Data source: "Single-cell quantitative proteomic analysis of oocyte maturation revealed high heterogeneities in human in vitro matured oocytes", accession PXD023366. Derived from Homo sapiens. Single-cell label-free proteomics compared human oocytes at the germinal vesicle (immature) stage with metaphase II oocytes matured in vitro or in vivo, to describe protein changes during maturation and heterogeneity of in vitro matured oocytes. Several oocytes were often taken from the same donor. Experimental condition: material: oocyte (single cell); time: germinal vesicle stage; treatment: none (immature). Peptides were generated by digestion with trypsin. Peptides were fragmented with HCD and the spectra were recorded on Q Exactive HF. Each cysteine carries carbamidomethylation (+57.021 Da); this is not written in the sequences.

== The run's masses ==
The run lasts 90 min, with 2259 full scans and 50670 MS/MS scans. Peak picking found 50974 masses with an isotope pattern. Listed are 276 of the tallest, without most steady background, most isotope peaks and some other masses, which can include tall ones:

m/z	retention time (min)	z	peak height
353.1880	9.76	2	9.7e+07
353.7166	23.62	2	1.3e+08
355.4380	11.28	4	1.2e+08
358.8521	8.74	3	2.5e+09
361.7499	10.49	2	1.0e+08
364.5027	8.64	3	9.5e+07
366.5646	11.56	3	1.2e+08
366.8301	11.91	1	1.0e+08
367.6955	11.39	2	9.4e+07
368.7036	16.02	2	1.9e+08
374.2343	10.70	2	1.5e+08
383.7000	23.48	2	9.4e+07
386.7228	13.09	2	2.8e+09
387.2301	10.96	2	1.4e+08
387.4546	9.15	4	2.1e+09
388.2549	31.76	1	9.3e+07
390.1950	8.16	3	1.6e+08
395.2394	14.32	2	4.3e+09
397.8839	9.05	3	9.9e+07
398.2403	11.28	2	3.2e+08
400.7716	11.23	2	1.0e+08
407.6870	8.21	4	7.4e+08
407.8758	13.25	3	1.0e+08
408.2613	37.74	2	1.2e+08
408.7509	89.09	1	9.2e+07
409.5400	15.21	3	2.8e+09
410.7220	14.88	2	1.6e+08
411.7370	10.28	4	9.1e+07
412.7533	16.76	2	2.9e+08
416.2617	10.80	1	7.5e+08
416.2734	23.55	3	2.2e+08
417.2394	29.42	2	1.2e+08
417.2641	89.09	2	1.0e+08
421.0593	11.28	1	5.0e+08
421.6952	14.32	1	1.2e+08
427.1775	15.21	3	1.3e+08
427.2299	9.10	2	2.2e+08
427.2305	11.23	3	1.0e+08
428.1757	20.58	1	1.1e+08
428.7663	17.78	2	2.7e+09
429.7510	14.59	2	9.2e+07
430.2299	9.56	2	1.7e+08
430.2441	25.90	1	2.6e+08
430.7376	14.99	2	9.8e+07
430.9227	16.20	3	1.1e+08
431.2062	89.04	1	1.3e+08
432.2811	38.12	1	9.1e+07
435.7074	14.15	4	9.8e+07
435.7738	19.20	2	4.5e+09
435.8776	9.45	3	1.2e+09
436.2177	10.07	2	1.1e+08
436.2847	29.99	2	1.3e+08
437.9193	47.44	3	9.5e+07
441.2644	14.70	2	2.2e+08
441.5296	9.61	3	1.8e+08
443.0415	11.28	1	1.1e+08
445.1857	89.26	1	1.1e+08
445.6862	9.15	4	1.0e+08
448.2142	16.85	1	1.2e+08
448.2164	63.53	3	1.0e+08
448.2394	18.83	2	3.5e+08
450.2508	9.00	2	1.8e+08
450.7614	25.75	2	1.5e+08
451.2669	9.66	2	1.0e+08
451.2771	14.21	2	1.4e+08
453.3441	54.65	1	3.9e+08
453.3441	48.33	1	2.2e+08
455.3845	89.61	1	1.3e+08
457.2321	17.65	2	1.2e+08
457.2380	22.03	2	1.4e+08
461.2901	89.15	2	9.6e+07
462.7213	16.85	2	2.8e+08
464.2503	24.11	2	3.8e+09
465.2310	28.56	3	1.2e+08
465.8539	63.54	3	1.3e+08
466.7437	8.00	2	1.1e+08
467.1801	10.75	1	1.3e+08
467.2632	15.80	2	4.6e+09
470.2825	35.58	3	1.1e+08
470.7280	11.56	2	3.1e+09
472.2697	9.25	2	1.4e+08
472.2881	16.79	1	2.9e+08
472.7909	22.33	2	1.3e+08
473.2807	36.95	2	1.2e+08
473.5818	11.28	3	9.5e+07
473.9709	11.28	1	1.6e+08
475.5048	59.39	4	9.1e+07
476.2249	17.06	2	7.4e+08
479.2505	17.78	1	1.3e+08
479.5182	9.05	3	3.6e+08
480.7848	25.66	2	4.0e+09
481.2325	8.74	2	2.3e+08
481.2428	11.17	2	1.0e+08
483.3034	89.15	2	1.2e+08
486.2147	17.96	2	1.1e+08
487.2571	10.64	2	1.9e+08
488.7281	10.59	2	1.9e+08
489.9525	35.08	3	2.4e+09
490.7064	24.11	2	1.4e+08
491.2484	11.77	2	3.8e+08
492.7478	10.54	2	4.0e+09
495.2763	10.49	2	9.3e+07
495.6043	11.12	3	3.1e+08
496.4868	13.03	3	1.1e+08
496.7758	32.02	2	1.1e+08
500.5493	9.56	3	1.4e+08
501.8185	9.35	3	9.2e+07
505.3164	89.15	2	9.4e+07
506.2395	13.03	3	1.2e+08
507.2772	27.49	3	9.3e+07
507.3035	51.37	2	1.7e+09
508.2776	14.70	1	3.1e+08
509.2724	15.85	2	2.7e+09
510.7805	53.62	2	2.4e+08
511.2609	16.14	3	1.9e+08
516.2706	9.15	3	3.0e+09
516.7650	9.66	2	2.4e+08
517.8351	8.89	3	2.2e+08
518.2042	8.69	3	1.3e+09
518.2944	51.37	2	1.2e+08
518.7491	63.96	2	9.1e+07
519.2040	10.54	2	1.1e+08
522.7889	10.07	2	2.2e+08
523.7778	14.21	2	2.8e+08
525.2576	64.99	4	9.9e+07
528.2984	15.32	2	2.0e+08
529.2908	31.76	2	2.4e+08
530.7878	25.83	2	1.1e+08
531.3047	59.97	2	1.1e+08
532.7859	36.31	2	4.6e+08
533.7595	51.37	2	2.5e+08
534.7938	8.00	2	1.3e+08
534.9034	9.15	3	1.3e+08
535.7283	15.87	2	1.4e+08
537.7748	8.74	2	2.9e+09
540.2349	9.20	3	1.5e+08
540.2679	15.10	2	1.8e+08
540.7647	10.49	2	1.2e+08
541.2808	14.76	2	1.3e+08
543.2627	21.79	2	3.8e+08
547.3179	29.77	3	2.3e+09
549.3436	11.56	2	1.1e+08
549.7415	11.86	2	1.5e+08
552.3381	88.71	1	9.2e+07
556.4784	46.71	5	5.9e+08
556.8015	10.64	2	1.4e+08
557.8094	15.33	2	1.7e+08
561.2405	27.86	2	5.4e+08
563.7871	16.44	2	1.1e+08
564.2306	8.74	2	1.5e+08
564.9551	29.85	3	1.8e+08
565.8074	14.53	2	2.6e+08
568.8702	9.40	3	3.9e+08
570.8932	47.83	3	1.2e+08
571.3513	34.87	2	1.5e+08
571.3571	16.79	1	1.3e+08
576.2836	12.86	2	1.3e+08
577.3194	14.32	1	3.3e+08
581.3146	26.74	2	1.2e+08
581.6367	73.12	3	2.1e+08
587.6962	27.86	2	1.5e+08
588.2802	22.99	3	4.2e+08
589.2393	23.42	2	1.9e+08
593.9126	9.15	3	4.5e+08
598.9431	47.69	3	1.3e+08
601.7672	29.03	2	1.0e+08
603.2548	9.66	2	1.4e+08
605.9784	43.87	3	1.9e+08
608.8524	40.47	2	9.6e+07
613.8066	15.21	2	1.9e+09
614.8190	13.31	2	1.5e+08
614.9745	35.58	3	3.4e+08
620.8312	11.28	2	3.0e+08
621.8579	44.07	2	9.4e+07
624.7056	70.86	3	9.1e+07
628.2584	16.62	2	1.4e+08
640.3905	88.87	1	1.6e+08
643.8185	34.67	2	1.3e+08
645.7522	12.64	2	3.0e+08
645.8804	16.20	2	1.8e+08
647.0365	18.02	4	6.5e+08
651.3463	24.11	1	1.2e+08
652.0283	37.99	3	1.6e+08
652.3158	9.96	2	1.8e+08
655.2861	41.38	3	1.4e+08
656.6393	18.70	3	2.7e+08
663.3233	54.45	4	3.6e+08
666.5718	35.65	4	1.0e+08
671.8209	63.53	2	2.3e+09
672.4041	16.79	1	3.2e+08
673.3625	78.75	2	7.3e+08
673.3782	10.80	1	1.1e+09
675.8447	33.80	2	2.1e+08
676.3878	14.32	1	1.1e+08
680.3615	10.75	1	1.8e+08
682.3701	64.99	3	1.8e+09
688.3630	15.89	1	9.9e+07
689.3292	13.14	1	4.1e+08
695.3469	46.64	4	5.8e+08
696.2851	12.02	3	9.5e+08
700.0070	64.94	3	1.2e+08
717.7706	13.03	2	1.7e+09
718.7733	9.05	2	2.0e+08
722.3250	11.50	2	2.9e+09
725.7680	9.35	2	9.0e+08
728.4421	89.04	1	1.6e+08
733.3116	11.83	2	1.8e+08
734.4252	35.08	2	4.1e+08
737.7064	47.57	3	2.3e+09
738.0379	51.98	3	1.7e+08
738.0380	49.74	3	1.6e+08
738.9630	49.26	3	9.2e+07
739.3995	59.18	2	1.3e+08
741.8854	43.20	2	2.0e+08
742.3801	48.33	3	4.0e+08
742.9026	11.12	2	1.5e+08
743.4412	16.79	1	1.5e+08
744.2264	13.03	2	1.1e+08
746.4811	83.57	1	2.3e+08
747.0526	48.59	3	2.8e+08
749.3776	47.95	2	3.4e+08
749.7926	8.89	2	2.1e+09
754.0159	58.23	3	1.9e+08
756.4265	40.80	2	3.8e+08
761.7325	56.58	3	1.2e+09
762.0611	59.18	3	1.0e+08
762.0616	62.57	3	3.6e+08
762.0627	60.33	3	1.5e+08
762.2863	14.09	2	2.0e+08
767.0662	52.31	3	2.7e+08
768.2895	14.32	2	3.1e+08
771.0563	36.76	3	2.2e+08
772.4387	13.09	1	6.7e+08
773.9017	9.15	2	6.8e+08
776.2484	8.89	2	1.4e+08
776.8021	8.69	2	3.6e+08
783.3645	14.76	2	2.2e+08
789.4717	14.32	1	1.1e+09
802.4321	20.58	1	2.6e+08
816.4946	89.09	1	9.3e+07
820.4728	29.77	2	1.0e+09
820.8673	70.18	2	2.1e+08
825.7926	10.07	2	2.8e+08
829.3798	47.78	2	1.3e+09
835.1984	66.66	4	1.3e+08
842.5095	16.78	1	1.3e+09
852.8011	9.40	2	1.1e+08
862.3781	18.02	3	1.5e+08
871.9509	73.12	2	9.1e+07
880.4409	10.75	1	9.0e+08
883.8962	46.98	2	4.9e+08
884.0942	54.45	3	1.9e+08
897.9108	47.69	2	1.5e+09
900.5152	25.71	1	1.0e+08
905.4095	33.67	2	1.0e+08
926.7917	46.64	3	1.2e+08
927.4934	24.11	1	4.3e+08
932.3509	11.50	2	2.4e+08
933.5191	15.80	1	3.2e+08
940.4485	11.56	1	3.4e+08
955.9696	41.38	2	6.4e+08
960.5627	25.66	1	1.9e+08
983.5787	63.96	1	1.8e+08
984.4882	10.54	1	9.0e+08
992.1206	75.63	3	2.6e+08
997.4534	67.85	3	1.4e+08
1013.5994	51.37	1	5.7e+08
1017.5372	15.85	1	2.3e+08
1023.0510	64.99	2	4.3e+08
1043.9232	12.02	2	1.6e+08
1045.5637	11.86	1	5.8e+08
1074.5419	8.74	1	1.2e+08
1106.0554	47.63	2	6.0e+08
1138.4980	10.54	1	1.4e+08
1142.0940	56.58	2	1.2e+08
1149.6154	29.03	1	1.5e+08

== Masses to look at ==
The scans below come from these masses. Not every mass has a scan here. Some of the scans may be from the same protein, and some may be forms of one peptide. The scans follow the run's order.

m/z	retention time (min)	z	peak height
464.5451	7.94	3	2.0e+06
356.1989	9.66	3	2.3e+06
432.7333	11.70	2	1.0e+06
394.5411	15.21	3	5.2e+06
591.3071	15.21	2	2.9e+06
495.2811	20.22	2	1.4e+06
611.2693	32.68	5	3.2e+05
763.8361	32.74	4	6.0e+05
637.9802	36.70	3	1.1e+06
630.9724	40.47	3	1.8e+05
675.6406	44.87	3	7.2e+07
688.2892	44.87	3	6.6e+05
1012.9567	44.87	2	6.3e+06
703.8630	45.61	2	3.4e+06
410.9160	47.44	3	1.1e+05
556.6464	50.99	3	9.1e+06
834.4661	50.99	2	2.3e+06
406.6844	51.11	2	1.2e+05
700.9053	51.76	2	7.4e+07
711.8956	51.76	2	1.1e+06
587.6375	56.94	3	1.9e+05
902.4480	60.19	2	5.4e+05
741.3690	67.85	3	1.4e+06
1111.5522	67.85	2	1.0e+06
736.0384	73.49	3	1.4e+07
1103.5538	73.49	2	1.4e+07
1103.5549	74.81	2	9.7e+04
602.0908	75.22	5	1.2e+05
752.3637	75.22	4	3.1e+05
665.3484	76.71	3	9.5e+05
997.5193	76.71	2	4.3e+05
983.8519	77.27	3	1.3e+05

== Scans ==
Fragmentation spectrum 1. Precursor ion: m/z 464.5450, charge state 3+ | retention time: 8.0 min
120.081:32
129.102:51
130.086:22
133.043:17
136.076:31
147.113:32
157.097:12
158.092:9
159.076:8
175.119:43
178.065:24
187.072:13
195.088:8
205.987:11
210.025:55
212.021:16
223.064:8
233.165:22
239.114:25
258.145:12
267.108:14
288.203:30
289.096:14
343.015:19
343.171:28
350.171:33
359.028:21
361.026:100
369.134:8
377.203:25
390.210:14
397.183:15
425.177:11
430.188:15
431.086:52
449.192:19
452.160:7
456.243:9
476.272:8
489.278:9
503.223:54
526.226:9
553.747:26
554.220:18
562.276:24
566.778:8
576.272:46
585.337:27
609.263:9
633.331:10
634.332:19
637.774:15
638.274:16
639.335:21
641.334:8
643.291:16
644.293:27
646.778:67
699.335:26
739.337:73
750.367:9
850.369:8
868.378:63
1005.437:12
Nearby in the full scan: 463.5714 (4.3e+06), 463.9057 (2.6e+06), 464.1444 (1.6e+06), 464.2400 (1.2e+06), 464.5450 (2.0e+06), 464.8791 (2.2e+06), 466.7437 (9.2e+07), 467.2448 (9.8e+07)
Assignments: y1 at 175.12 | y3 at 390.21 | y5 at 576.27 | y6 at 739.34 | y7 at 868.38 | y8 at 1005.44 | y8^2 at 503.22 | y9^2 at 553.75 | y11^2 at 646.78 | b2 at 157.10 | y1-NH3 at 158.09 | y7-H2O at 850.37 | y11-H2O^2 at 637.77 | a2 at 129.10 | a3 at 258.15 | int GETH at 425.18 | Imm-Y at 136.08 | y11-H2O^2 13C at 638.27
Candidate: VGETHEYGENTR (confidence 99%)
Protein: Zinc finger protein 840 (ZNF840P, A6NDX5)

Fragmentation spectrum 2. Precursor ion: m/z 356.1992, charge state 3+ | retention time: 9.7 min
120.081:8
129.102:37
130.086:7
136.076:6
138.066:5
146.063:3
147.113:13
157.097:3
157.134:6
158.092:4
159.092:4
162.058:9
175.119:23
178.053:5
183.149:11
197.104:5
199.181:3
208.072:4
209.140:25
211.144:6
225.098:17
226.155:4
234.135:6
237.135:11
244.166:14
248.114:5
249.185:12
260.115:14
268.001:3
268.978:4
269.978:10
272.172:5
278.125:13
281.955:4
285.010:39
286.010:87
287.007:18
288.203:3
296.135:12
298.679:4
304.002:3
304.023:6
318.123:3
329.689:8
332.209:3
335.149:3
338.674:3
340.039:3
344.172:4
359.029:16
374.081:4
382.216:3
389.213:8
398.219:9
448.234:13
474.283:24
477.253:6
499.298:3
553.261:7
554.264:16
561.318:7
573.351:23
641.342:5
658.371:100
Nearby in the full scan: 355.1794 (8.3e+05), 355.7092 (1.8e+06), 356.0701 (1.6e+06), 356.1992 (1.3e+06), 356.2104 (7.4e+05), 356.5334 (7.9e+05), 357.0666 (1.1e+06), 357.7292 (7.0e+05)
Assignments: y1 at 175.12 | y2 at 335.15 | y3 at 448.23 | y4 at 561.32 | y5 at 658.37 | y5^2 at 329.69 | y6^2 at 398.22 | y8^2 at 477.25 | y1-NH3 at 158.09 | y2-NH3 at 318.12 | y5-NH3 at 641.34 | a2 at 157.13 | a3 at 244.17 | int ASH-H2O at 278.13 | int ASH at 296.14
Candidate: IASHPILCR (confidence 99%)
Protein: Sorting nexin-4 (SNX4, O95219)

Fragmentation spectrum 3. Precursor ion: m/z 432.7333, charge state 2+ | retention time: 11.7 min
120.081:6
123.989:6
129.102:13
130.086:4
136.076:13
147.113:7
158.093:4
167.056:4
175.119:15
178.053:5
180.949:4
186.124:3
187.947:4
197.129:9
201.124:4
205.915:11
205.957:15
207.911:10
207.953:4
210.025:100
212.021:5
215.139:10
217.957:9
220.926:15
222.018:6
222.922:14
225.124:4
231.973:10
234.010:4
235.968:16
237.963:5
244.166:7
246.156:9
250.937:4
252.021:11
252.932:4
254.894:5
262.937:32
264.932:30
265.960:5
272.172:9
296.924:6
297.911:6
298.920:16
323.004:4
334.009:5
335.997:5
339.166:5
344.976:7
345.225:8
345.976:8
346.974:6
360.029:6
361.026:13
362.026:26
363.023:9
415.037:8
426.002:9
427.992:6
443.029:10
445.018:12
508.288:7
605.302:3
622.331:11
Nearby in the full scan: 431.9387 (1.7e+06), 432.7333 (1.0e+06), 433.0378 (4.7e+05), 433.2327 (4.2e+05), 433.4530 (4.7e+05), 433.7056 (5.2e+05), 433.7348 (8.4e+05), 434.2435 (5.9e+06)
Assignments: y1 at 175.12 | y2 at 246.16 | y3 at 345.23 | y4 at 508.29 | y5 at 622.33 | y1-NH3 at 158.09 | y5-NH3 at 605.30 | b2-H2O at 225.12 | b3-H2O at 339.17 | a2 at 215.14 | Imm-Y at 136.08
Candidate: ELNYVAR (confidence 90%)
Protein: Bis(5'-nucleosyl)-tetraphosphatase [asymmetrical] (NUDT2, P50583)

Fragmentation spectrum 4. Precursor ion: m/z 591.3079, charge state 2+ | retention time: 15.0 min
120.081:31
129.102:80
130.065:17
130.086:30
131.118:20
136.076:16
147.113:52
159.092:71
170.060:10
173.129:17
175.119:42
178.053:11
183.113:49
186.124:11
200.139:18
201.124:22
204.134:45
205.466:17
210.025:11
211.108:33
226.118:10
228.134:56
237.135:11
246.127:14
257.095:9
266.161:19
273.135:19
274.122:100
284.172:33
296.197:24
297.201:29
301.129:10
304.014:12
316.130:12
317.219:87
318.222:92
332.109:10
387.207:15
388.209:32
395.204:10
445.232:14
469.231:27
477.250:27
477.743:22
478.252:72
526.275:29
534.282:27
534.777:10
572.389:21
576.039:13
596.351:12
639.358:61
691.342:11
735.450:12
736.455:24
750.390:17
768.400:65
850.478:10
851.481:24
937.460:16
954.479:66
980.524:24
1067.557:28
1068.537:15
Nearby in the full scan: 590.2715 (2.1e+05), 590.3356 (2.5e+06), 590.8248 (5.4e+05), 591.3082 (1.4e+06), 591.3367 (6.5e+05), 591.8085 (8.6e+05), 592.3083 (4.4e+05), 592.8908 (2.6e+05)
Assignments: y1 at 147.11 | y2 at 284.17 | y4 at 526.28 | y5 at 639.36 | y6 at 768.40 | y7 at 954.48 | y7^2 at 477.74 | b2 at 228.13 | y1-H2O at 129.10 | y1-NH3 at 130.09 | y2-H2O at 266.16 | y3-NH3 at 395.20 | y6-H2O at 750.39 | y7-NH3 at 937.46 | y7-NH3^2 at 469.23 | b2-NH3 at 211.11 | a2 at 200.14 | Imm-W at 159.09
Candidate: LNWELNQHK (confidence 99%)
Protein: Zinc finger protein 840 (ZNF840P, A6NDX5)

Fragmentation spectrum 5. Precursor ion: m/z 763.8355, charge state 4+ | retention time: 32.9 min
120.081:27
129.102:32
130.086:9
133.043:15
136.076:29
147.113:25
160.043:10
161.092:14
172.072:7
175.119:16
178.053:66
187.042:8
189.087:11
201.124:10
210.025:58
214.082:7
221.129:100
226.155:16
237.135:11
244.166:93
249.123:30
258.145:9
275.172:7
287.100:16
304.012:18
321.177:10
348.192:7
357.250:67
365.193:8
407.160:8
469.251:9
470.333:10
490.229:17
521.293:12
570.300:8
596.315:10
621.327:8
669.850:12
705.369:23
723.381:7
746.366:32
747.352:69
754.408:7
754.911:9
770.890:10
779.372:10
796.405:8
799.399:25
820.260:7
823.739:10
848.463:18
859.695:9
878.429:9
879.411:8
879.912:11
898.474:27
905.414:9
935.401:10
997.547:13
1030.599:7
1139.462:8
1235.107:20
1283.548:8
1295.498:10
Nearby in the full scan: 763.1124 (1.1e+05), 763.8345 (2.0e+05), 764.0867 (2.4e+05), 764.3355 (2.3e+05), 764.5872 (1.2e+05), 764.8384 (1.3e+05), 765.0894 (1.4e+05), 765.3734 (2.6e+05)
Assignments: y1 at 147.11 | y2 at 275.17 | y4 at 469.25 | y5 at 570.30 | y8 at 898.47 | y9 at 997.55 | y11^2 at 596.32 | y12^2 at 669.85 | y13^2 at 705.37 | y14^2 at 770.89 | y15^2 at 799.40 | y16^2 at 879.41 | y22^3 at 859.70 | y24^3 at 935.40 | b2 at 249.12 | b3 at 348.19 | b7 at 905.41 | b10 at 1295.50 | y1-H2O at 129.10 | y1-NH3 at 130.09 | y2-NH3 at 258.15 | a2 at 221.13 | int VQH at 365.19 | Imm-F at 120.08 | Imm-C(cam) at 133.04 | Imm-Y at 136.08 | y16^2 13C at 879.91
Candidate: TFVQHYECDDCGMAFGHVSQLTGHQK (confidence 99%)
Protein: Zinc finger protein 840 (ZNF840P, A6NDX5)

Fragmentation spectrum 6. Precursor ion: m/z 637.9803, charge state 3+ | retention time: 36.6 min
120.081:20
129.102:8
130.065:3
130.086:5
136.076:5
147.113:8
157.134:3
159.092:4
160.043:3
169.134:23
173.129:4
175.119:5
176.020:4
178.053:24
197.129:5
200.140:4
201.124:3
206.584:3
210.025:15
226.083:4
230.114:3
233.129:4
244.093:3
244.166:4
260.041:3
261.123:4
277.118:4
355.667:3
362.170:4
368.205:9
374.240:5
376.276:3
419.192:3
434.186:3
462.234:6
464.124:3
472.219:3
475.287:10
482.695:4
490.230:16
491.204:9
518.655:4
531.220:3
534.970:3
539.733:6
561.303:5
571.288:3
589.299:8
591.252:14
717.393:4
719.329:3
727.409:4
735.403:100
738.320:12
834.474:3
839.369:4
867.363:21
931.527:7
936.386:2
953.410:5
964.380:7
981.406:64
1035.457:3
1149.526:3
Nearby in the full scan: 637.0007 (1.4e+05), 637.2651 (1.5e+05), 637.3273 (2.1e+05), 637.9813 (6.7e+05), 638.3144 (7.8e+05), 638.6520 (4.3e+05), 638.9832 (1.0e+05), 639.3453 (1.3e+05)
Assignments: y1 at 147.11 | y4 at 374.24 | y5 at 475.29 | y7 at 735.40 | y7^2 at 368.21 | y8 at 834.47 | y9 at 931.53 | b5 at 591.25 | b6 at 738.32 | b7 at 867.36 | b7^2 at 434.19 | b8 at 981.41 | b8^2 at 491.20 | b9^2 at 539.73 | b12^2 at 719.33 | y1-H2O at 129.10 | y1-NH3 at 130.09 | y7-H2O at 717.39 | b8-NH3 at 964.38 | b8-NH3^2 at 482.70 | b9-NH3^2 at 531.22 | a7 at 839.37 | a8 at 953.41 | int PV-CO at 169.13 | int PV at 197.13 | int EN-H2O at 226.08 | int TGA at 230.11 | int PY-CO at 233.13 | int EN at 244.09 | int PY at 261.12 | int FE at 277.12 | int PYT at 362.17 | int PYTG at 419.19 | int PYTGA at 490.23 | int PYTGAV at 589.30 | Imm-F at 120.08 | Imm-Y at 136.08
Candidate: FRDGDFENPVPYTGAVK (confidence 99%)
Protein: Endoplasmic reticulum resident protein 29 (ERP29, P30040)

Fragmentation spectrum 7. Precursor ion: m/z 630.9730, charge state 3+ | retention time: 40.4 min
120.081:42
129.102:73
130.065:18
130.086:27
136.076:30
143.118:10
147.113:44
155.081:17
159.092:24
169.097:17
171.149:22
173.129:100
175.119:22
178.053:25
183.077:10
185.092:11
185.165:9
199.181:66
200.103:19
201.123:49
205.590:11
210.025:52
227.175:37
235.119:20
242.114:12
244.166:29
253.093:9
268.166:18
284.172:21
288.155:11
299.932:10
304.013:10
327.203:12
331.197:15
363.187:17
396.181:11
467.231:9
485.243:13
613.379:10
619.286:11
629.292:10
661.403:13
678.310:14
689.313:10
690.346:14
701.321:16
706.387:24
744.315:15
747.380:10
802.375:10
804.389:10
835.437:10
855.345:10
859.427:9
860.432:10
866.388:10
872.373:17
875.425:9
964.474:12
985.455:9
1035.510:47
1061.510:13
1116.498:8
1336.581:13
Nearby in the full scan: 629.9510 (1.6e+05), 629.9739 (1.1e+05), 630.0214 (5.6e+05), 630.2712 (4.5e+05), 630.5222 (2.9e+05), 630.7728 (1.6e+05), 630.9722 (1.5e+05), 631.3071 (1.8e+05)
Assignments: y1 at 147.11 | y2 at 284.17 | y3^2 at 200.10 | y5 at 629.29 | y6 at 744.32 | y7 at 872.37 | y8 at 985.46 | y9 at 1116.50 | y11 at 1336.58 | y14^2 at 802.38 | b2 at 201.12 | b3 at 288.16 | y1-H2O at 129.10 | y1-NH3 at 130.09 | y7-NH3 at 855.35 | a2 at 173.13 | int SPG at 242.11 | int PGI at 268.17 | int PGIGYM at 619.29 | Imm-Y at 136.08
Candidate: SLSPGIGYMIQDTEDHK (confidence 99%)
Protein: Inactive protein-arginine deiminase type-6 (PADI6, Q6TGC4)

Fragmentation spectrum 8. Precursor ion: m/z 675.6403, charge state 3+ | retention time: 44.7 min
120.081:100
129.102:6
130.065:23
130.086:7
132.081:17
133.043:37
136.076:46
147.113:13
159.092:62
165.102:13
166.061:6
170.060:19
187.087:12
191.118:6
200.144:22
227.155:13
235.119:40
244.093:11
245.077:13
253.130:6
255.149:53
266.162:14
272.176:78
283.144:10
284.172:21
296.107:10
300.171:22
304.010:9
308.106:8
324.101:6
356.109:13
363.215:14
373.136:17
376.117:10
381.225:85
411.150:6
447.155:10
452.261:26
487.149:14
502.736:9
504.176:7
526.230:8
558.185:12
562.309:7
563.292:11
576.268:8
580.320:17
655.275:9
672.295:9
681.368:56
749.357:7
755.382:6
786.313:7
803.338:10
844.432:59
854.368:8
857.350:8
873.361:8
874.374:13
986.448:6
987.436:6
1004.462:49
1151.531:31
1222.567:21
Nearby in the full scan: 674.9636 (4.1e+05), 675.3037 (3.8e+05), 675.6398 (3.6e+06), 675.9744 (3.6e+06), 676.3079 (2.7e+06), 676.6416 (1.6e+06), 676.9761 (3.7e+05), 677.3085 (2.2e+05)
Assignments: y1 at 147.11 | y2 at 284.17 | y3 at 381.23 | y3^2 at 191.12 | y4 at 452.26 | y5 at 580.32 | y6 at 681.37 | y7 at 844.43 | y8 at 1004.46 | y8^2 at 502.74 | y9 at 1151.53 | y9^2 at 576.27 | y10 at 1222.57 | b2 at 300.17 | b5 at 672.30 | b6 at 803.34 | b7 at 874.37 | y1-H2O at 129.10 | y1-NH3 at 130.09 | y2-H2O at 266.16 | y3-H2O at 363.22 | y5-NH3 at 563.29 | y8-H2O at 986.45 | y8-NH3 at 987.44 | y14-H2O^2 at 854.37 | b4-NH3 at 526.23 | b5-NH3 at 655.28 | b6-NH3 at 786.31 | b7-NH3 at 857.35 | a2 at 272.18 | int PH at 235.12 | int QD at 244.09 | int DE at 245.08 | int CY-CO at 296.11 | int FC at 308.11 | int CY at 324.10 | int QDE at 373.14 | int DEM at 376.12 | int DEMA at 447.16 | int QDEM at 504.18 | Imm-F at 120.08 | Imm-C(cam) at 133.04 | Imm-Y at 136.08 | Imm-W at 159.09
Candidate: WLQDEMAFCYTQAPHK (confidence 99%)
Protein: Inactive protein-arginine deiminase type-6 (PADI6, Q6TGC4)

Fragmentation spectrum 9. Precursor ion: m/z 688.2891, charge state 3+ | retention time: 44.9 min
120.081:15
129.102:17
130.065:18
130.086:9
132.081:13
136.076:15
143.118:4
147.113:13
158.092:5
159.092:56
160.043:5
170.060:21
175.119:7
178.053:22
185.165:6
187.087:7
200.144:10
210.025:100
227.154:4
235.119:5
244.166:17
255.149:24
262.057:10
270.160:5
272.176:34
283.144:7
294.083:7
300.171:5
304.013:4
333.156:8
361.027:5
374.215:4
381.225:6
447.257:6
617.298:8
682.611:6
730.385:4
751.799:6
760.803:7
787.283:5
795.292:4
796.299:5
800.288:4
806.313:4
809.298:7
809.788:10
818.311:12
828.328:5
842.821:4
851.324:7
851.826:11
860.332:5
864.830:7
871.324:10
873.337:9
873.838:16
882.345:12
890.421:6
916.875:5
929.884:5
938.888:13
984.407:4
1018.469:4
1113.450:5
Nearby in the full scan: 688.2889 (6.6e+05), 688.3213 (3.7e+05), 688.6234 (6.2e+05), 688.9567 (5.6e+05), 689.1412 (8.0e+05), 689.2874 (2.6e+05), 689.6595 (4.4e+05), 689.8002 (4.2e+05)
Assignments: y1 at 147.11 | y3 at 381.23 | y12^2 at 760.80 | y13^2 at 818.31 | y14^2 at 882.35 | y15^2 at 938.89 | b2 at 300.17 | y1-H2O at 129.10 | y1-NH3 at 130.09 | y12-H2O^2 at 751.80 | y14-H2O^2 at 873.34 | y14-NH3^2 at 873.84 | y15-H2O^2 at 929.88 | a2 at 272.18 | parent-NH3^3 at 682.61 | Imm-F at 120.08 | Imm-Y at 136.08 | Imm-W at 159.09
Candidate: WLQDEMAFCYTQAPHK plus a calcium ion in place of two protons (+37.947 Da), site not determined (confidence 40%); or other (confidence 60%)
Protein: Inactive protein-arginine deiminase type-6 (PADI6, Q6TGC4), if the peptide is right

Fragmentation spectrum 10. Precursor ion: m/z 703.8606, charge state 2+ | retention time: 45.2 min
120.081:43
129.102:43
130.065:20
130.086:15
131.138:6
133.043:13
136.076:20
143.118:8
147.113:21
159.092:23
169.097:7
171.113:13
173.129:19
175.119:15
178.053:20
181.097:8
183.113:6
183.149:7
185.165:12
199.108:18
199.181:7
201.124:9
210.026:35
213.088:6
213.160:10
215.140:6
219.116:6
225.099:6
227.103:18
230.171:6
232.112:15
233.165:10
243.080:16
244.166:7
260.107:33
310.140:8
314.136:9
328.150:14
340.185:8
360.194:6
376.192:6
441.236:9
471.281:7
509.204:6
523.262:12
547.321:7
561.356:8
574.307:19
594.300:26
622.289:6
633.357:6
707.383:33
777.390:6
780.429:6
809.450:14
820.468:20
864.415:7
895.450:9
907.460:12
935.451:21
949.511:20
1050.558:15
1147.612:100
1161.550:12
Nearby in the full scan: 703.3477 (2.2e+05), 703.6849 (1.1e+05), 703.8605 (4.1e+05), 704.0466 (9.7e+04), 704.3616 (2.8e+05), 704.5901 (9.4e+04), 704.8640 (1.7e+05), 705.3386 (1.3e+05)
Assignments: y1 at 175.12 | y3 at 376.19 | y4 at 523.26 | y5 at 594.30 | y6 at 707.38 | y7 at 820.47 | y8 at 949.51 | y9 at 1050.56 | y10 at 1147.61 | y10^2 at 574.31 | b2 at 260.11 | a2 at 232.11 | int PTE-H2O at 310.14 | int PTE at 328.15 | int PTEI at 441.24 | Imm-F at 120.08 | Imm-C(cam) at 133.04
Candidate: VCPTEIIAFSNR (confidence 99%)
Protein: Peroxiredoxin-2 (PRDX2, P32119)

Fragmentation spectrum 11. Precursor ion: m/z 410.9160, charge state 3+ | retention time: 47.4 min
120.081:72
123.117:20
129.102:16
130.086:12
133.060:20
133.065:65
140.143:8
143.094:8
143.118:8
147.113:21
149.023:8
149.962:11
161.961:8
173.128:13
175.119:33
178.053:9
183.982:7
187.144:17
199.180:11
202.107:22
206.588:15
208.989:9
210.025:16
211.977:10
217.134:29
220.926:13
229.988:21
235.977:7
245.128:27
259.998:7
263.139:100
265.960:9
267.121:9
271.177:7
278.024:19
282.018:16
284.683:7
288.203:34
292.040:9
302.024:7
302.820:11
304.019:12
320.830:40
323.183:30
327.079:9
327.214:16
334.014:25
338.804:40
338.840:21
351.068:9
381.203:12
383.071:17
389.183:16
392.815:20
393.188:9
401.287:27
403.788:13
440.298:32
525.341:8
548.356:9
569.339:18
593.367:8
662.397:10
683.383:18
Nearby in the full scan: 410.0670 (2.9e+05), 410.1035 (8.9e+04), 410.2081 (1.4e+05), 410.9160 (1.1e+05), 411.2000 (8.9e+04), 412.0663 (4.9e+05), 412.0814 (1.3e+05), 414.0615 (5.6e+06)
Assignments: y1 at 175.12 | y2 at 288.20 | y3 at 401.29 | y4 at 548.36 | y5 at 662.40 | b3 at 327.21 | b4 at 440.30 | b5 at 569.34 | b6 at 683.38 | y2-NH3 at 271.18 | Imm-F at 120.08
Candidate: RIGLENFLLR (confidence 99%)
Protein: Sorting nexin-4 (SNX4, O95219)

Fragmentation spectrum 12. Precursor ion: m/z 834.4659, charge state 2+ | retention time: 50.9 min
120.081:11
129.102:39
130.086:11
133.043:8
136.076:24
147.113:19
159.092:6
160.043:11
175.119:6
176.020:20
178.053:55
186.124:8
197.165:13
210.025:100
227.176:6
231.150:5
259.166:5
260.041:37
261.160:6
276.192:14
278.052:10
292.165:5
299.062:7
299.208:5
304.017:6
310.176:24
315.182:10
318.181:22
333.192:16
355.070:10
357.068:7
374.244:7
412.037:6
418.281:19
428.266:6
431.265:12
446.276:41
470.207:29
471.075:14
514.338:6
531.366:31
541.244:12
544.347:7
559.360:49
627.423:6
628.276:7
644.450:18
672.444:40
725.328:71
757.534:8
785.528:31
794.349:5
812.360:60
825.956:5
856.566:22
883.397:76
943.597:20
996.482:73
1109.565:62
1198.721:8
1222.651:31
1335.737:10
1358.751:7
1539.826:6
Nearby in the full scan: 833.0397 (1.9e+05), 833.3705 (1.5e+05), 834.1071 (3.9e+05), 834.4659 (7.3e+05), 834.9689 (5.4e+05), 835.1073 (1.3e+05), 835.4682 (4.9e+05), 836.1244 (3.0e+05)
Assignments: y1 at 147.11 | y2 at 310.18 | y3 at 470.21 | y4 at 541.24 | y5 at 628.28 | y6 at 725.33 | y7 at 812.36 | y8 at 883.40 | y9 at 996.48 | y10 at 1109.57 | y11 at 1222.65 | y12 at 1335.74 | y14 at 1539.83 | b2 at 186.12 | b3 at 333.19 | b4 at 446.28 | b5 at 559.36 | b6 at 672.44 | b7 at 785.53 | b8 at 856.57 | b9 at 943.60 | b12 at 1198.72 | b13 at 1358.75 | y1-H2O at 129.10 | y1-NH3 at 130.09 | y2-H2O at 292.17 | y7-H2O at 794.35 | b3-H2O at 315.18 | b4-H2O at 428.27 | a4 at 418.28 | a5 at 531.37 | a6 at 644.45 | a7 at 757.53 | parent-NH3^2 at 825.96 | int LL at 227.18 | int FL at 261.16 | int GFL at 318.18 | int FLL at 374.24 | int GFLL at 431.27 | Imm-F at 120.08 | Imm-C(cam) at 133.04 | Imm-Y at 136.08
Candidate: KGFLLLLASPSACYK (confidence 99%)
Protein: Inactive protein-arginine deiminase type-6 (PADI6, Q6TGC4)

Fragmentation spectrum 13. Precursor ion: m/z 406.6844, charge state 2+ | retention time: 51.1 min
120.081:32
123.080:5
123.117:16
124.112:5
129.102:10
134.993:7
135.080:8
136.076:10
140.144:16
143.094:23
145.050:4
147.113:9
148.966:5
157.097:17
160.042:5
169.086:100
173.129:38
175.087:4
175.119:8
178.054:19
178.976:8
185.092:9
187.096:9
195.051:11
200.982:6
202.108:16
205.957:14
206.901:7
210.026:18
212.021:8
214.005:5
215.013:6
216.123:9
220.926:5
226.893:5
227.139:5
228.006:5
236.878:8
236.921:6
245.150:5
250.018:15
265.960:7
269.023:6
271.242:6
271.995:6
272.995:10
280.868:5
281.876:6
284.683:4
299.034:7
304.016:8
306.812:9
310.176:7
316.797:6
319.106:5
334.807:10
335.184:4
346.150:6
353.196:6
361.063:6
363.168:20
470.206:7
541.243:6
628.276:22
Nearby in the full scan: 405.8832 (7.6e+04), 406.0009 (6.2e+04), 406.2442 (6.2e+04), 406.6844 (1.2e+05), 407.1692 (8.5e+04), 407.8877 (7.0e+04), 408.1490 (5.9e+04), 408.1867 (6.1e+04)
Compared with scan 12, the neutral mass is about 855.56 Da lighter. The peaks in common include scan 12's y1, y2, y3, y4 and y5.
Assignments: y1 at 147.11 | y2 at 310.18 | y3 at 470.21 | y4 at 541.24 | y5 at 628.28 | y6^2 at 363.17 | b2 at 185.09 | y1-H2O at 129.10 | a2 at 157.10 | Imm-Y at 136.08
Candidate: SPSACYK (confidence 95%)
Protein: Inactive protein-arginine deiminase type-6 (PADI6, Q6TGC4)

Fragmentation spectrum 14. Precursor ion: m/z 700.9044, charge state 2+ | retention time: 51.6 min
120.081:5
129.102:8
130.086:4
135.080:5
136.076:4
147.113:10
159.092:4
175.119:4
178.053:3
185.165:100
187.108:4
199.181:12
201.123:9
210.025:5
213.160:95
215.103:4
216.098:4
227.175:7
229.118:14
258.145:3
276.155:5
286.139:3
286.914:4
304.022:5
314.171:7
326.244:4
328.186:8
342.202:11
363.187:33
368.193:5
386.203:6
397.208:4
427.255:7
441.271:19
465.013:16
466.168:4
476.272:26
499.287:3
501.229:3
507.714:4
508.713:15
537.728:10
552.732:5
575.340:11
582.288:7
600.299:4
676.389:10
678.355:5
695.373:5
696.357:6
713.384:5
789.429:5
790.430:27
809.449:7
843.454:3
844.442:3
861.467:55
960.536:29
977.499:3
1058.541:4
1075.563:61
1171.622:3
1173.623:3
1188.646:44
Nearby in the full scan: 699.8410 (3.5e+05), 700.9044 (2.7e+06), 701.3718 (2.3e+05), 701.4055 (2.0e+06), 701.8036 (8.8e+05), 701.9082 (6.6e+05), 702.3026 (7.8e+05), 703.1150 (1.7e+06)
Assignments: y1 at 147.11 | y2 at 276.16 | y3 at 363.19 | y4 at 476.27 | y5 at 575.34 | y6 at 676.39 | y7 at 790.43 | y8 at 861.47 | y9 at 960.54 | y10 at 1075.56 | y11 at 1188.65 | b2 at 213.16 | b3 at 326.24 | b4 at 441.27 | y1-H2O at 129.10 | y1-NH3 at 130.09 | y2-H2O at 258.15 | y8-H2O at 843.45 | y8-NH3 at 844.44 | y10-NH3 at 1058.54 | y11-NH3 at 1171.62 | a2 at 185.17 | int DV-CO at 187.11 | int LI-CO at 199.18 | int TV at 201.12 | int DV at 215.10 | int NT at 216.10 | int LI at 227.18 | int ID at 229.12 | int DVA at 286.14 | int IDV at 328.19 | int LID at 342.20 | int VANT at 386.20
Candidate: VLIDVANTVISEK (confidence 99%)
Protein: Inactive protein-arginine deiminase type-6 (PADI6, Q6TGC4)

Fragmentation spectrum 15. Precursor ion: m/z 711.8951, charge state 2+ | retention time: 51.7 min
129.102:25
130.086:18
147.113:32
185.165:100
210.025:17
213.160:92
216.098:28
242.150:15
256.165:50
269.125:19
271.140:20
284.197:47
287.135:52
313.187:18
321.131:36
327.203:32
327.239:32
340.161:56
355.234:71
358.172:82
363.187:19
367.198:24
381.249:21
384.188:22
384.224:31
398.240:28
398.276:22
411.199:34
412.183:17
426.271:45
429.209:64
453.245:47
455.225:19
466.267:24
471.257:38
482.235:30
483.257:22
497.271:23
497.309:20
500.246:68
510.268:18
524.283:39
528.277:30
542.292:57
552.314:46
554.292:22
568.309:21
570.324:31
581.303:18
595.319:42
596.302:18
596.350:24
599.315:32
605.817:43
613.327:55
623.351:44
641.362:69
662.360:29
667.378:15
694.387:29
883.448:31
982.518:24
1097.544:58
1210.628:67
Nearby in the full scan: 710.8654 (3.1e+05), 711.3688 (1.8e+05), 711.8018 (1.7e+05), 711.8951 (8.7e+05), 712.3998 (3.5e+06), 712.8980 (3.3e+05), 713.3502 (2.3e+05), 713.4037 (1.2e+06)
Assignments: no ion series assigned
Candidate: no peptide assigned

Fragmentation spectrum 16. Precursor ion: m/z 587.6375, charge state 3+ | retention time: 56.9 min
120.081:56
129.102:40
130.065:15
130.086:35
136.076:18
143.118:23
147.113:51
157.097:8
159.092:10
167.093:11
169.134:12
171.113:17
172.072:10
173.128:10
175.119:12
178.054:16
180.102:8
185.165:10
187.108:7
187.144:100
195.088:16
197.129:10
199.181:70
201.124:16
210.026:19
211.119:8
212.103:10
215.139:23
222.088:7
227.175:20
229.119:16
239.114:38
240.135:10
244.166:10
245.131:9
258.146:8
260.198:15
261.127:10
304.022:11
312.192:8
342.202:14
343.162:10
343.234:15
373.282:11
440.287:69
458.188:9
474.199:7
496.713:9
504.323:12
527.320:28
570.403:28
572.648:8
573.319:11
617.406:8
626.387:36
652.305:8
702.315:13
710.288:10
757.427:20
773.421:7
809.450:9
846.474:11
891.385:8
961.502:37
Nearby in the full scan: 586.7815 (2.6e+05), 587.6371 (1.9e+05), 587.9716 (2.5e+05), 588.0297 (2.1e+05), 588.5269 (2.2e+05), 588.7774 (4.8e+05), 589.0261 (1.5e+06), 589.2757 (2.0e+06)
Assignments: y1 at 147.11 | y3 at 343.23 | y4 at 440.29 | y5 at 527.32 | y6 at 626.39 | y7 at 757.43 | b2 at 171.11 | b3 at 258.15 | b9 at 891.39 | y1-H2O at 129.10 | y1-NH3 at 130.09 | b3-H2O at 240.14 | b7-H2O at 702.32 | a2 at 143.12
Candidate: VASM[Oxidation]DSIGNLMVSPPVK (confidence 98%)
Protein: Inactive protein-arginine deiminase type-6 (PADI6, Q6TGC4)

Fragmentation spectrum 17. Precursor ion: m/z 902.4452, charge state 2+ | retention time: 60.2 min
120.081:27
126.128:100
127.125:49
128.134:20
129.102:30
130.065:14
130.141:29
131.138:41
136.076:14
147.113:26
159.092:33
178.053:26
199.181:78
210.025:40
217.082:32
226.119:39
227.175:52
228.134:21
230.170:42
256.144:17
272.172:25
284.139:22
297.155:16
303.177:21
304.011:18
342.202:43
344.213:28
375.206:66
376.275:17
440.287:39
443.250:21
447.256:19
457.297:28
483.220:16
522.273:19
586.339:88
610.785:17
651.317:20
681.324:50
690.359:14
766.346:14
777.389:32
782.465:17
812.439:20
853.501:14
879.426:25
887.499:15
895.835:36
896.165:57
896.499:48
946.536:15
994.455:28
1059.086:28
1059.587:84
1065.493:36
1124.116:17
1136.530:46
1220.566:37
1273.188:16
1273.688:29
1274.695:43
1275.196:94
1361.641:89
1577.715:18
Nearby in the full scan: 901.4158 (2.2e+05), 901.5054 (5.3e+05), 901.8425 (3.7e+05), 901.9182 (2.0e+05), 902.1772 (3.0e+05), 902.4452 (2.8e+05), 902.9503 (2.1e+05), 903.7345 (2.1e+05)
Assignments: y1 at 147.11 | y3 at 375.21 | y4 at 522.27 | y5 at 651.32 | y6 at 766.35 | y7 at 879.43 | y8 at 994.46 | y9 at 1065.49 | y10 at 1136.53 | y12 at 1361.64 | y12^2 at 681.32 | y14 at 1577.72 | b2 at 227.18 | b3 at 342.20 | b4 at 443.25 | y1-H2O at 129.10 | a2 at 199.18 | int PQA at 297.16 | int PQAAD at 483.22 | Imm-F at 120.08
Candidate: ILDTPQAADLDEFPMK (confidence 99%)
Protein: Inactive protein-arginine deiminase type-6 (PADI6, Q6TGC4)

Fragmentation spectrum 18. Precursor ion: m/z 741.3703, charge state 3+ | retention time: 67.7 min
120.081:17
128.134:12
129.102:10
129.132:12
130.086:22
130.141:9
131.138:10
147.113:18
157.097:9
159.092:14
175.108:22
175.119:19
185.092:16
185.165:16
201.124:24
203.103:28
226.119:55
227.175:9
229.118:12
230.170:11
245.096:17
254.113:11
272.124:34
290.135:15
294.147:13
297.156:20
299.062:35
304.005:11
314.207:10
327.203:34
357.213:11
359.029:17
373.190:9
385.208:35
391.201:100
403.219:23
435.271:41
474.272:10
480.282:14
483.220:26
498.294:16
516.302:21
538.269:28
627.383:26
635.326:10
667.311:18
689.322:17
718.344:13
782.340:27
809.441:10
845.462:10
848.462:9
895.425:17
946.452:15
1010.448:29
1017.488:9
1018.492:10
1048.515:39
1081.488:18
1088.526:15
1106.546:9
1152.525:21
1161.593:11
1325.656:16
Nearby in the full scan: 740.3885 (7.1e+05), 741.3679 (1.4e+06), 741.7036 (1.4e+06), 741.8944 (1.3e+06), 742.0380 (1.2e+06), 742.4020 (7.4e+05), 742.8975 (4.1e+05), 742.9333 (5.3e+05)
Assignments: y1 at 147.11 | y2 at 294.15 | y3 at 391.20 | y4 at 538.27 | y5 at 667.31 | y6 at 782.34 | y7 at 895.43 | y8 at 1010.45 | y9 at 1081.49 | y10 at 1152.53 | y12^2 at 689.32 | b2 at 203.10 | b3 at 290.14 | b4 at 403.22 | b5 at 516.30 | b8 at 845.46 | y1-H2O at 129.10 | y1-NH3 at 130.09 | y3-CH4SO at 327.20 | y3-H2O at 373.19 | y4-CH4SO at 474.27 | y6-CH4SO at 718.34 | y8-CH4SO at 946.45 | y9-CH4SO at 1017.49 | y10-CH4SO at 1088.53 | b2-H2O at 185.09 | b3-H2O at 272.12 | b4-H2O at 385.21 | b5-H2O at 498.29 | a2 at 175.11 | int SL at 201.12 | int PQ at 226.12 | int LI at 227.18 | int LD at 229.12 | int PM[Oxidation] at 245.10 | int PQA at 297.16 | int SLI at 314.21 | int PQAAD at 483.22 | Imm-F at 120.08 | y9-CH4SO 13C at 1018.49
Candidate: TTSLILDTPQAADLDEFPM[Oxidation]K (confidence 99%)
Protein: Inactive protein-arginine deiminase type-6 (PADI6, Q6TGC4)

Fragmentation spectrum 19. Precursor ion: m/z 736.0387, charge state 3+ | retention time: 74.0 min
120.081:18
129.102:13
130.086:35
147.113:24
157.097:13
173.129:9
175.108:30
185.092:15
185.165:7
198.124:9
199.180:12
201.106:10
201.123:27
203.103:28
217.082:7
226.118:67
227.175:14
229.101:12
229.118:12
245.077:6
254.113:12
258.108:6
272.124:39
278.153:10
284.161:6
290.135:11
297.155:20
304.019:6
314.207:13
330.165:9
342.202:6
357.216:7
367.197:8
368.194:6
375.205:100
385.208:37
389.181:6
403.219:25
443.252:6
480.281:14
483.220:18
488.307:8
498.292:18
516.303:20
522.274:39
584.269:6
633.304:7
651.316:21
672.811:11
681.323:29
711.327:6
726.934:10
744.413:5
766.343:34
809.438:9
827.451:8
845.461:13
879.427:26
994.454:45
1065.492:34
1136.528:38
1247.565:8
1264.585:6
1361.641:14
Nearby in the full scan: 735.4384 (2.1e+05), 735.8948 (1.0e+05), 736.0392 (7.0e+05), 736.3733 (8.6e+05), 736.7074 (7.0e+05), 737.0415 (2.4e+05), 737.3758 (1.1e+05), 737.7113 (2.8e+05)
Against scan 18, the neutral mass is about 15.99 Da lighter. Recurring here: scan 18's b2, b3, b4, b5, b8 and y1. Moved by the same mass: scan 18's y2 to 278.15, y3 to 375.21, y4 to 522.27, y5 to 651.32, y6 to 766.34.
Assignments: y1 at 147.11 | y2 at 278.15 | y3 at 375.21 | y4 at 522.27 | y5 at 651.32 | y6 at 766.34 | y7 at 879.43 | y8 at 994.45 | y9 at 1065.49 | y10 at 1136.53 | y11 at 1264.59 | y12 at 1361.64 | y12^2 at 681.32 | b2 at 203.10 | b3 at 290.14 | b4 at 403.22 | b5 at 516.30 | b7 at 744.41 | b8 at 845.46 | y1-H2O at 129.10 | y1-NH3 at 130.09 | y5-H2O at 633.30 | y11-NH3 at 1247.57 | y12-NH3^2 at 672.81 | b2-H2O at 185.09 | b3-H2O at 272.12 | b4-H2O at 385.21 | b5-H2O at 498.29 | b8-H2O at 827.45 | a2 at 175.11 | a5 at 488.31 | int SL-CO at 173.13 | int PQ-CO at 198.12 | int LI-CO at 199.18 | int PM-CO at 201.11 | int SL at 201.12 | int DT at 217.08 | int PQ at 226.12 | int LI at 227.18 | int PM at 229.10 | int LD at 229.12 | int DE at 245.08 | int AAD at 258.11 | int PQA at 297.16 | int SLI at 314.21 | int LDT at 330.17 | int ILD at 342.20 | int PQAA at 368.19 | int ILDT at 443.25 | int PQAAD at 483.22 | Imm-F at 120.08
Candidate: TTSLILDTPQAADLDEFPMK (confidence 99%)
Protein: Inactive protein-arginine deiminase type-6 (PADI6, Q6TGC4)

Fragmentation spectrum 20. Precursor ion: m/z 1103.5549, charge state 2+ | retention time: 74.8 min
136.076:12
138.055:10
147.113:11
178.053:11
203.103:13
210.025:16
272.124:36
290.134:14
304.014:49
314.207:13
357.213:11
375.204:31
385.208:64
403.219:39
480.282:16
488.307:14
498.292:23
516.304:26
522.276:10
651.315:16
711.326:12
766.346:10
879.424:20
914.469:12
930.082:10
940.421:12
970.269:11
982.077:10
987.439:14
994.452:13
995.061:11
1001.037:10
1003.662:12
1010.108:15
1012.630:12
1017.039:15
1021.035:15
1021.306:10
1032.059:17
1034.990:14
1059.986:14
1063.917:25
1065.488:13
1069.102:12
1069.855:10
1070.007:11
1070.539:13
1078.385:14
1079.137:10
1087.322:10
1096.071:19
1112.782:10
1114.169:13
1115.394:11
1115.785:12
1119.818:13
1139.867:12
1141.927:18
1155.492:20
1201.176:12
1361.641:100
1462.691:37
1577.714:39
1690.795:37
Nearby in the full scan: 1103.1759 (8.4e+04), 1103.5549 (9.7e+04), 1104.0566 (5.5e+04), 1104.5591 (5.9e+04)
The same neutral mass as scan 19, at another charge. The peaks in common include scan 19's y3, y4, y5, y6, y7, y8, y9 and y12.
Assignments: y1 at 147.11 | y3 at 375.20 | y4 at 522.28 | y5 at 651.32 | y6 at 766.35 | y7 at 879.42 | y8 at 994.45 | y9 at 1065.49 | y12 at 1361.64 | y13 at 1462.69 | y14 at 1577.71 | y15 at 1690.80 | b2 at 203.10 | b3 at 290.13 | b4 at 403.22 | b5 at 516.30 | b3-H2O at 272.12 | b4-H2O at 385.21 | b5-H2O at 498.29 | a5 at 488.31 | int SLI at 314.21
Candidate: TTSLILDTPQAADLDEFPMK (confidence 99%)
Protein: Inactive protein-arginine deiminase type-6 (PADI6, Q6TGC4)

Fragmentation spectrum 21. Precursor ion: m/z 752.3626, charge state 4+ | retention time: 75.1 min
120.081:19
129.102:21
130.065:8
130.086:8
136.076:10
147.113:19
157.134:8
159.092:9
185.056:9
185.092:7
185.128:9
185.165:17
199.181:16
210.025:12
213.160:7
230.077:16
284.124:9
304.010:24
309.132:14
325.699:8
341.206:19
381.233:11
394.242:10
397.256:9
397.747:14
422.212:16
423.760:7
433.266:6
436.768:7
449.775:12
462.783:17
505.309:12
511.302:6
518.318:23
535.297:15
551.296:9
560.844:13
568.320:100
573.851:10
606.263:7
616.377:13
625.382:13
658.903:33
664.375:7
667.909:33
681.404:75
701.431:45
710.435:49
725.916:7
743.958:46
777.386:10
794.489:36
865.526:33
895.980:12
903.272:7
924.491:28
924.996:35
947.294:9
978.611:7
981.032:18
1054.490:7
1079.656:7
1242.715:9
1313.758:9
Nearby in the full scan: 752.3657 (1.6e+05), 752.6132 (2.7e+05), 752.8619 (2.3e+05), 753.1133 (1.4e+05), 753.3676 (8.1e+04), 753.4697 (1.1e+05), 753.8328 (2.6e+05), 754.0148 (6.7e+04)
Assignments: y1 at 147.11 | y3 at 397.26 | y4 at 511.30 | y5 at 568.32 | y6 at 681.40 | y6^2 at 341.21 | y7 at 794.49 | y7^2 at 397.75 | y8 at 865.53 | y8^2 at 433.27 | y9 at 978.61 | y10 at 1079.66 | y11 at 1242.72 | y12 at 1313.76 | y13^2 at 725.92 | y16^2 at 895.98 | y17^2 at 924.49 | y18^2 at 981.03 | b2 at 230.08 | b8 at 947.29 | y1-H2O at 129.10 | y1-NH3 at 130.09 | y5-NH3 at 551.30 | y6-NH3 at 664.38 | int LA-CO at 157.13 | int LA at 185.13 | int LV-CO at 185.17 | int LV at 213.16 | int GNH at 309.13 | int LGNH at 422.21 | Imm-F at 120.08 | Imm-Y at 136.08 | y17^2 13C at 925.00
Candidate: DNSSTFELVLGPDQHAYTLALLGNHLK and an iron(III) ion in place of three protons (+52.911 Da), position not fixed by the fragments (confidence 90%)
Protein: Inactive protein-arginine deiminase type-6 (PADI6, Q6TGC4)

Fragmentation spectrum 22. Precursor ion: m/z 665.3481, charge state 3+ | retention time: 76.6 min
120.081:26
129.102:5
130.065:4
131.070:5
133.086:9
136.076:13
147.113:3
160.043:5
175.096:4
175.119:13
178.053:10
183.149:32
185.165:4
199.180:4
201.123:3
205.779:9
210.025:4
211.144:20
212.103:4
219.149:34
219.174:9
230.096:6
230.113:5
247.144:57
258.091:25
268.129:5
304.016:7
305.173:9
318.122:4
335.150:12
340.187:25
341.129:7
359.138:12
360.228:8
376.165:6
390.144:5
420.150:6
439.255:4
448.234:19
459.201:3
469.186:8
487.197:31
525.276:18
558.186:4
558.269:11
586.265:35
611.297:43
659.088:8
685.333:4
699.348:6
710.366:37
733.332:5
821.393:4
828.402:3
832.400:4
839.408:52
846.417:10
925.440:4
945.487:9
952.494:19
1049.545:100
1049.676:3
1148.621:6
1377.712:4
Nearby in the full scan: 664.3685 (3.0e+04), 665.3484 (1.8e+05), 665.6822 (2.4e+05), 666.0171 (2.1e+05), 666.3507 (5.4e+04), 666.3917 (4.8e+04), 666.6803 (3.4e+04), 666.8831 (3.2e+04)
Assignments: y1 at 175.12 | y2 at 335.15 | y3 at 448.23 | y4 at 611.30 | y5 at 710.37 | y6 at 839.41 | y7 at 952.49 | y8 at 1049.55 | y8^2 at 525.28 | y9 at 1148.62 | y11 at 1377.71 | b2 at 247.14 | b3 at 360.23 | b7 at 846.42 | b8 at 945.49 | y2-NH3 at 318.12 | y6-H2O at 821.39 | b7-H2O at 828.40 | a2 at 219.15 | int IP-CO at 183.15 | int IP at 211.14 | int TQ-H2O at 212.10 | int PC-CO at 230.10 | int TQ at 230.11 | int PC at 258.09 | int PLE at 340.19 | int PCT-H2O at 341.13 | int PCT at 359.14 | int CTQ at 390.14 | int VPLE at 439.26 | int PCTQ at 487.20 | int PCTQV at 586.27 | Imm-F at 120.08 | Imm-Y at 136.08
Candidate: VFIPCTQVPLEVYLCR (confidence 99%)
Protein: Inactive protein-arginine deiminase type-6 (PADI6, Q6TGC4)

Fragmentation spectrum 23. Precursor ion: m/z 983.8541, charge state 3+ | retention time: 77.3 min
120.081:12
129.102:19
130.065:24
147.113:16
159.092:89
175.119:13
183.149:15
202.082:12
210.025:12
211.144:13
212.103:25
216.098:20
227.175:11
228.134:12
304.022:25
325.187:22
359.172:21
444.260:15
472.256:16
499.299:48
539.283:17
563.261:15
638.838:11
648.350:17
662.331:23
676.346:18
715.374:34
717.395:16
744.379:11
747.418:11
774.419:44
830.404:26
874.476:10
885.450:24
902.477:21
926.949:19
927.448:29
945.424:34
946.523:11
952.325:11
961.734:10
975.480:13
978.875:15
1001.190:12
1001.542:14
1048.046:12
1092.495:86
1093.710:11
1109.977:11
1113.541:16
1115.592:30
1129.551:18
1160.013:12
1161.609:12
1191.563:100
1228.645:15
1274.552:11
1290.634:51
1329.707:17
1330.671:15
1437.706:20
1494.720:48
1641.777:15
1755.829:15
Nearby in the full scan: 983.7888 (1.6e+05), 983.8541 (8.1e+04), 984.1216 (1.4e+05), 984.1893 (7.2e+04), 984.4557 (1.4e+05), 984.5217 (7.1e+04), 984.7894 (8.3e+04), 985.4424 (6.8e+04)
Assignments: y1 at 147.11 | y6 at 717.40 | y7 at 774.42 | y8 at 902.48 | y9 at 1001.54 | y10 at 1115.59 | y12 at 1329.71 | b8 at 946.52 | b10 at 1161.61 | y1-H2O at 129.10 | y8-NH3 at 885.45 | b2-NH3 at 211.14 | Imm-F at 120.08
Candidate: KVIFSEEITNLSQMTLNVQGPSCILK (confidence 90%)
Protein: Inactive protein-arginine deiminase type-6 (PADI6, Q6TGC4)

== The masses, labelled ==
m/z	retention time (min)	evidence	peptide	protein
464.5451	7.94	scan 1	VGETHEYGENTR	ZNF840P
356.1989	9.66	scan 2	IASHPILCR	SNX4
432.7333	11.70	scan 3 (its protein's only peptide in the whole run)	ELNYVAR	NUDT2 (rests on one peptide)
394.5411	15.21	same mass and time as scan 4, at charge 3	LNWELNQHK	ZNF840P
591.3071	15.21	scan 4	LNWELNQHK	ZNF840P
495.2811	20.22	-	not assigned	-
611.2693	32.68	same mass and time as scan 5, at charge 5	TFVQHYECDDCGMAFGHVSQLTGHQK	ZNF840P
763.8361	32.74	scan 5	TFVQHYECDDCGMAFGHVSQLTGHQK	ZNF840P
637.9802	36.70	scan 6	FRDGDFENPVPYTGAVK	ERP29
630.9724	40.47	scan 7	SLSPGIGYMIQDTEDHK	PADI6
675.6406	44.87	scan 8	WLQDEMAFCYTQAPHK	PADI6
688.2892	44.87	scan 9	WLQDEMAFCYTQAPHK and a calcium ion in place of two protons (+37.947 Da), position not fixed by the fragments (only a guess)	PADI6, if the peptide is right
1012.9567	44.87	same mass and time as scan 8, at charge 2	WLQDEMAFCYTQAPHK	PADI6
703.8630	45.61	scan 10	VCPTEIIAFSNR	PRDX2
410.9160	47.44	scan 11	RIGLENFLLR	SNX4
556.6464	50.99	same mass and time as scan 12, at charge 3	KGFLLLLASPSACYK	PADI6
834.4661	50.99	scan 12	KGFLLLLASPSACYK	PADI6
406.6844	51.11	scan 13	SPSACYK	PADI6
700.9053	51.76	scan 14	VLIDVANTVISEK	PADI6
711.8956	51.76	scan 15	not assigned	-
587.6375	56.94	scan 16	VASM[Oxidation]DSIGNLMVSPPVK	PADI6
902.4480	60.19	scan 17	ILDTPQAADLDEFPMK	PADI6
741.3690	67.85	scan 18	TTSLILDTPQAADLDEFPM[Oxidation]K	PADI6
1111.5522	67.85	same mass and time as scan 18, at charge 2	TTSLILDTPQAADLDEFPM[Oxidation]K	PADI6
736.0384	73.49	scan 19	TTSLILDTPQAADLDEFPMK	PADI6
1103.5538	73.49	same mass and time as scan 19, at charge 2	TTSLILDTPQAADLDEFPMK	PADI6
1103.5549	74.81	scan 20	TTSLILDTPQAADLDEFPMK	PADI6
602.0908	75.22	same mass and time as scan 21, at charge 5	DNSSTFELVLGPDQHAYTLALLGNHLK and an iron(III) ion in place of three protons (+52.911 Da), position not fixed by the fragments	PADI6
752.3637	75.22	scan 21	DNSSTFELVLGPDQHAYTLALLGNHLK plus an iron(III) ion in place of three protons (+52.911 Da), site not determined	PADI6
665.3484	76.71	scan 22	VFIPCTQVPLEVYLCR	PADI6
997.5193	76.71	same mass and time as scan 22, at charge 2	VFIPCTQVPLEVYLCR	PADI6
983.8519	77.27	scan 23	KVIFSEEITNLSQMTLNVQGPSCILK	PADI6

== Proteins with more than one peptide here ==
- Scans 1, 4 and 5: 3 peptides of Zinc finger protein 840 (ZNF840P, A6NDX5). These scans cover residues 146-171, 175-186 and 456-464 of its 716 residues.
- Scans 2 and 11: 2 peptides of Sorting nexin-4 (SNX4, O95219). These scans cover residues 155-173 of its 450 residues.
- Scans 7, 8, 12, 13, 14, 16, 17, 18, 19, 20, 21, 22 and 23: 11 peptides of Inactive protein-arginine deiminase type-6 (PADI6, Q6TGC4). These scans cover residues 56-68, 179-204, 228-254, 306-321, 356-391, 393-426 and 498-512 of its 694 residues. Scan 9 may belong here too.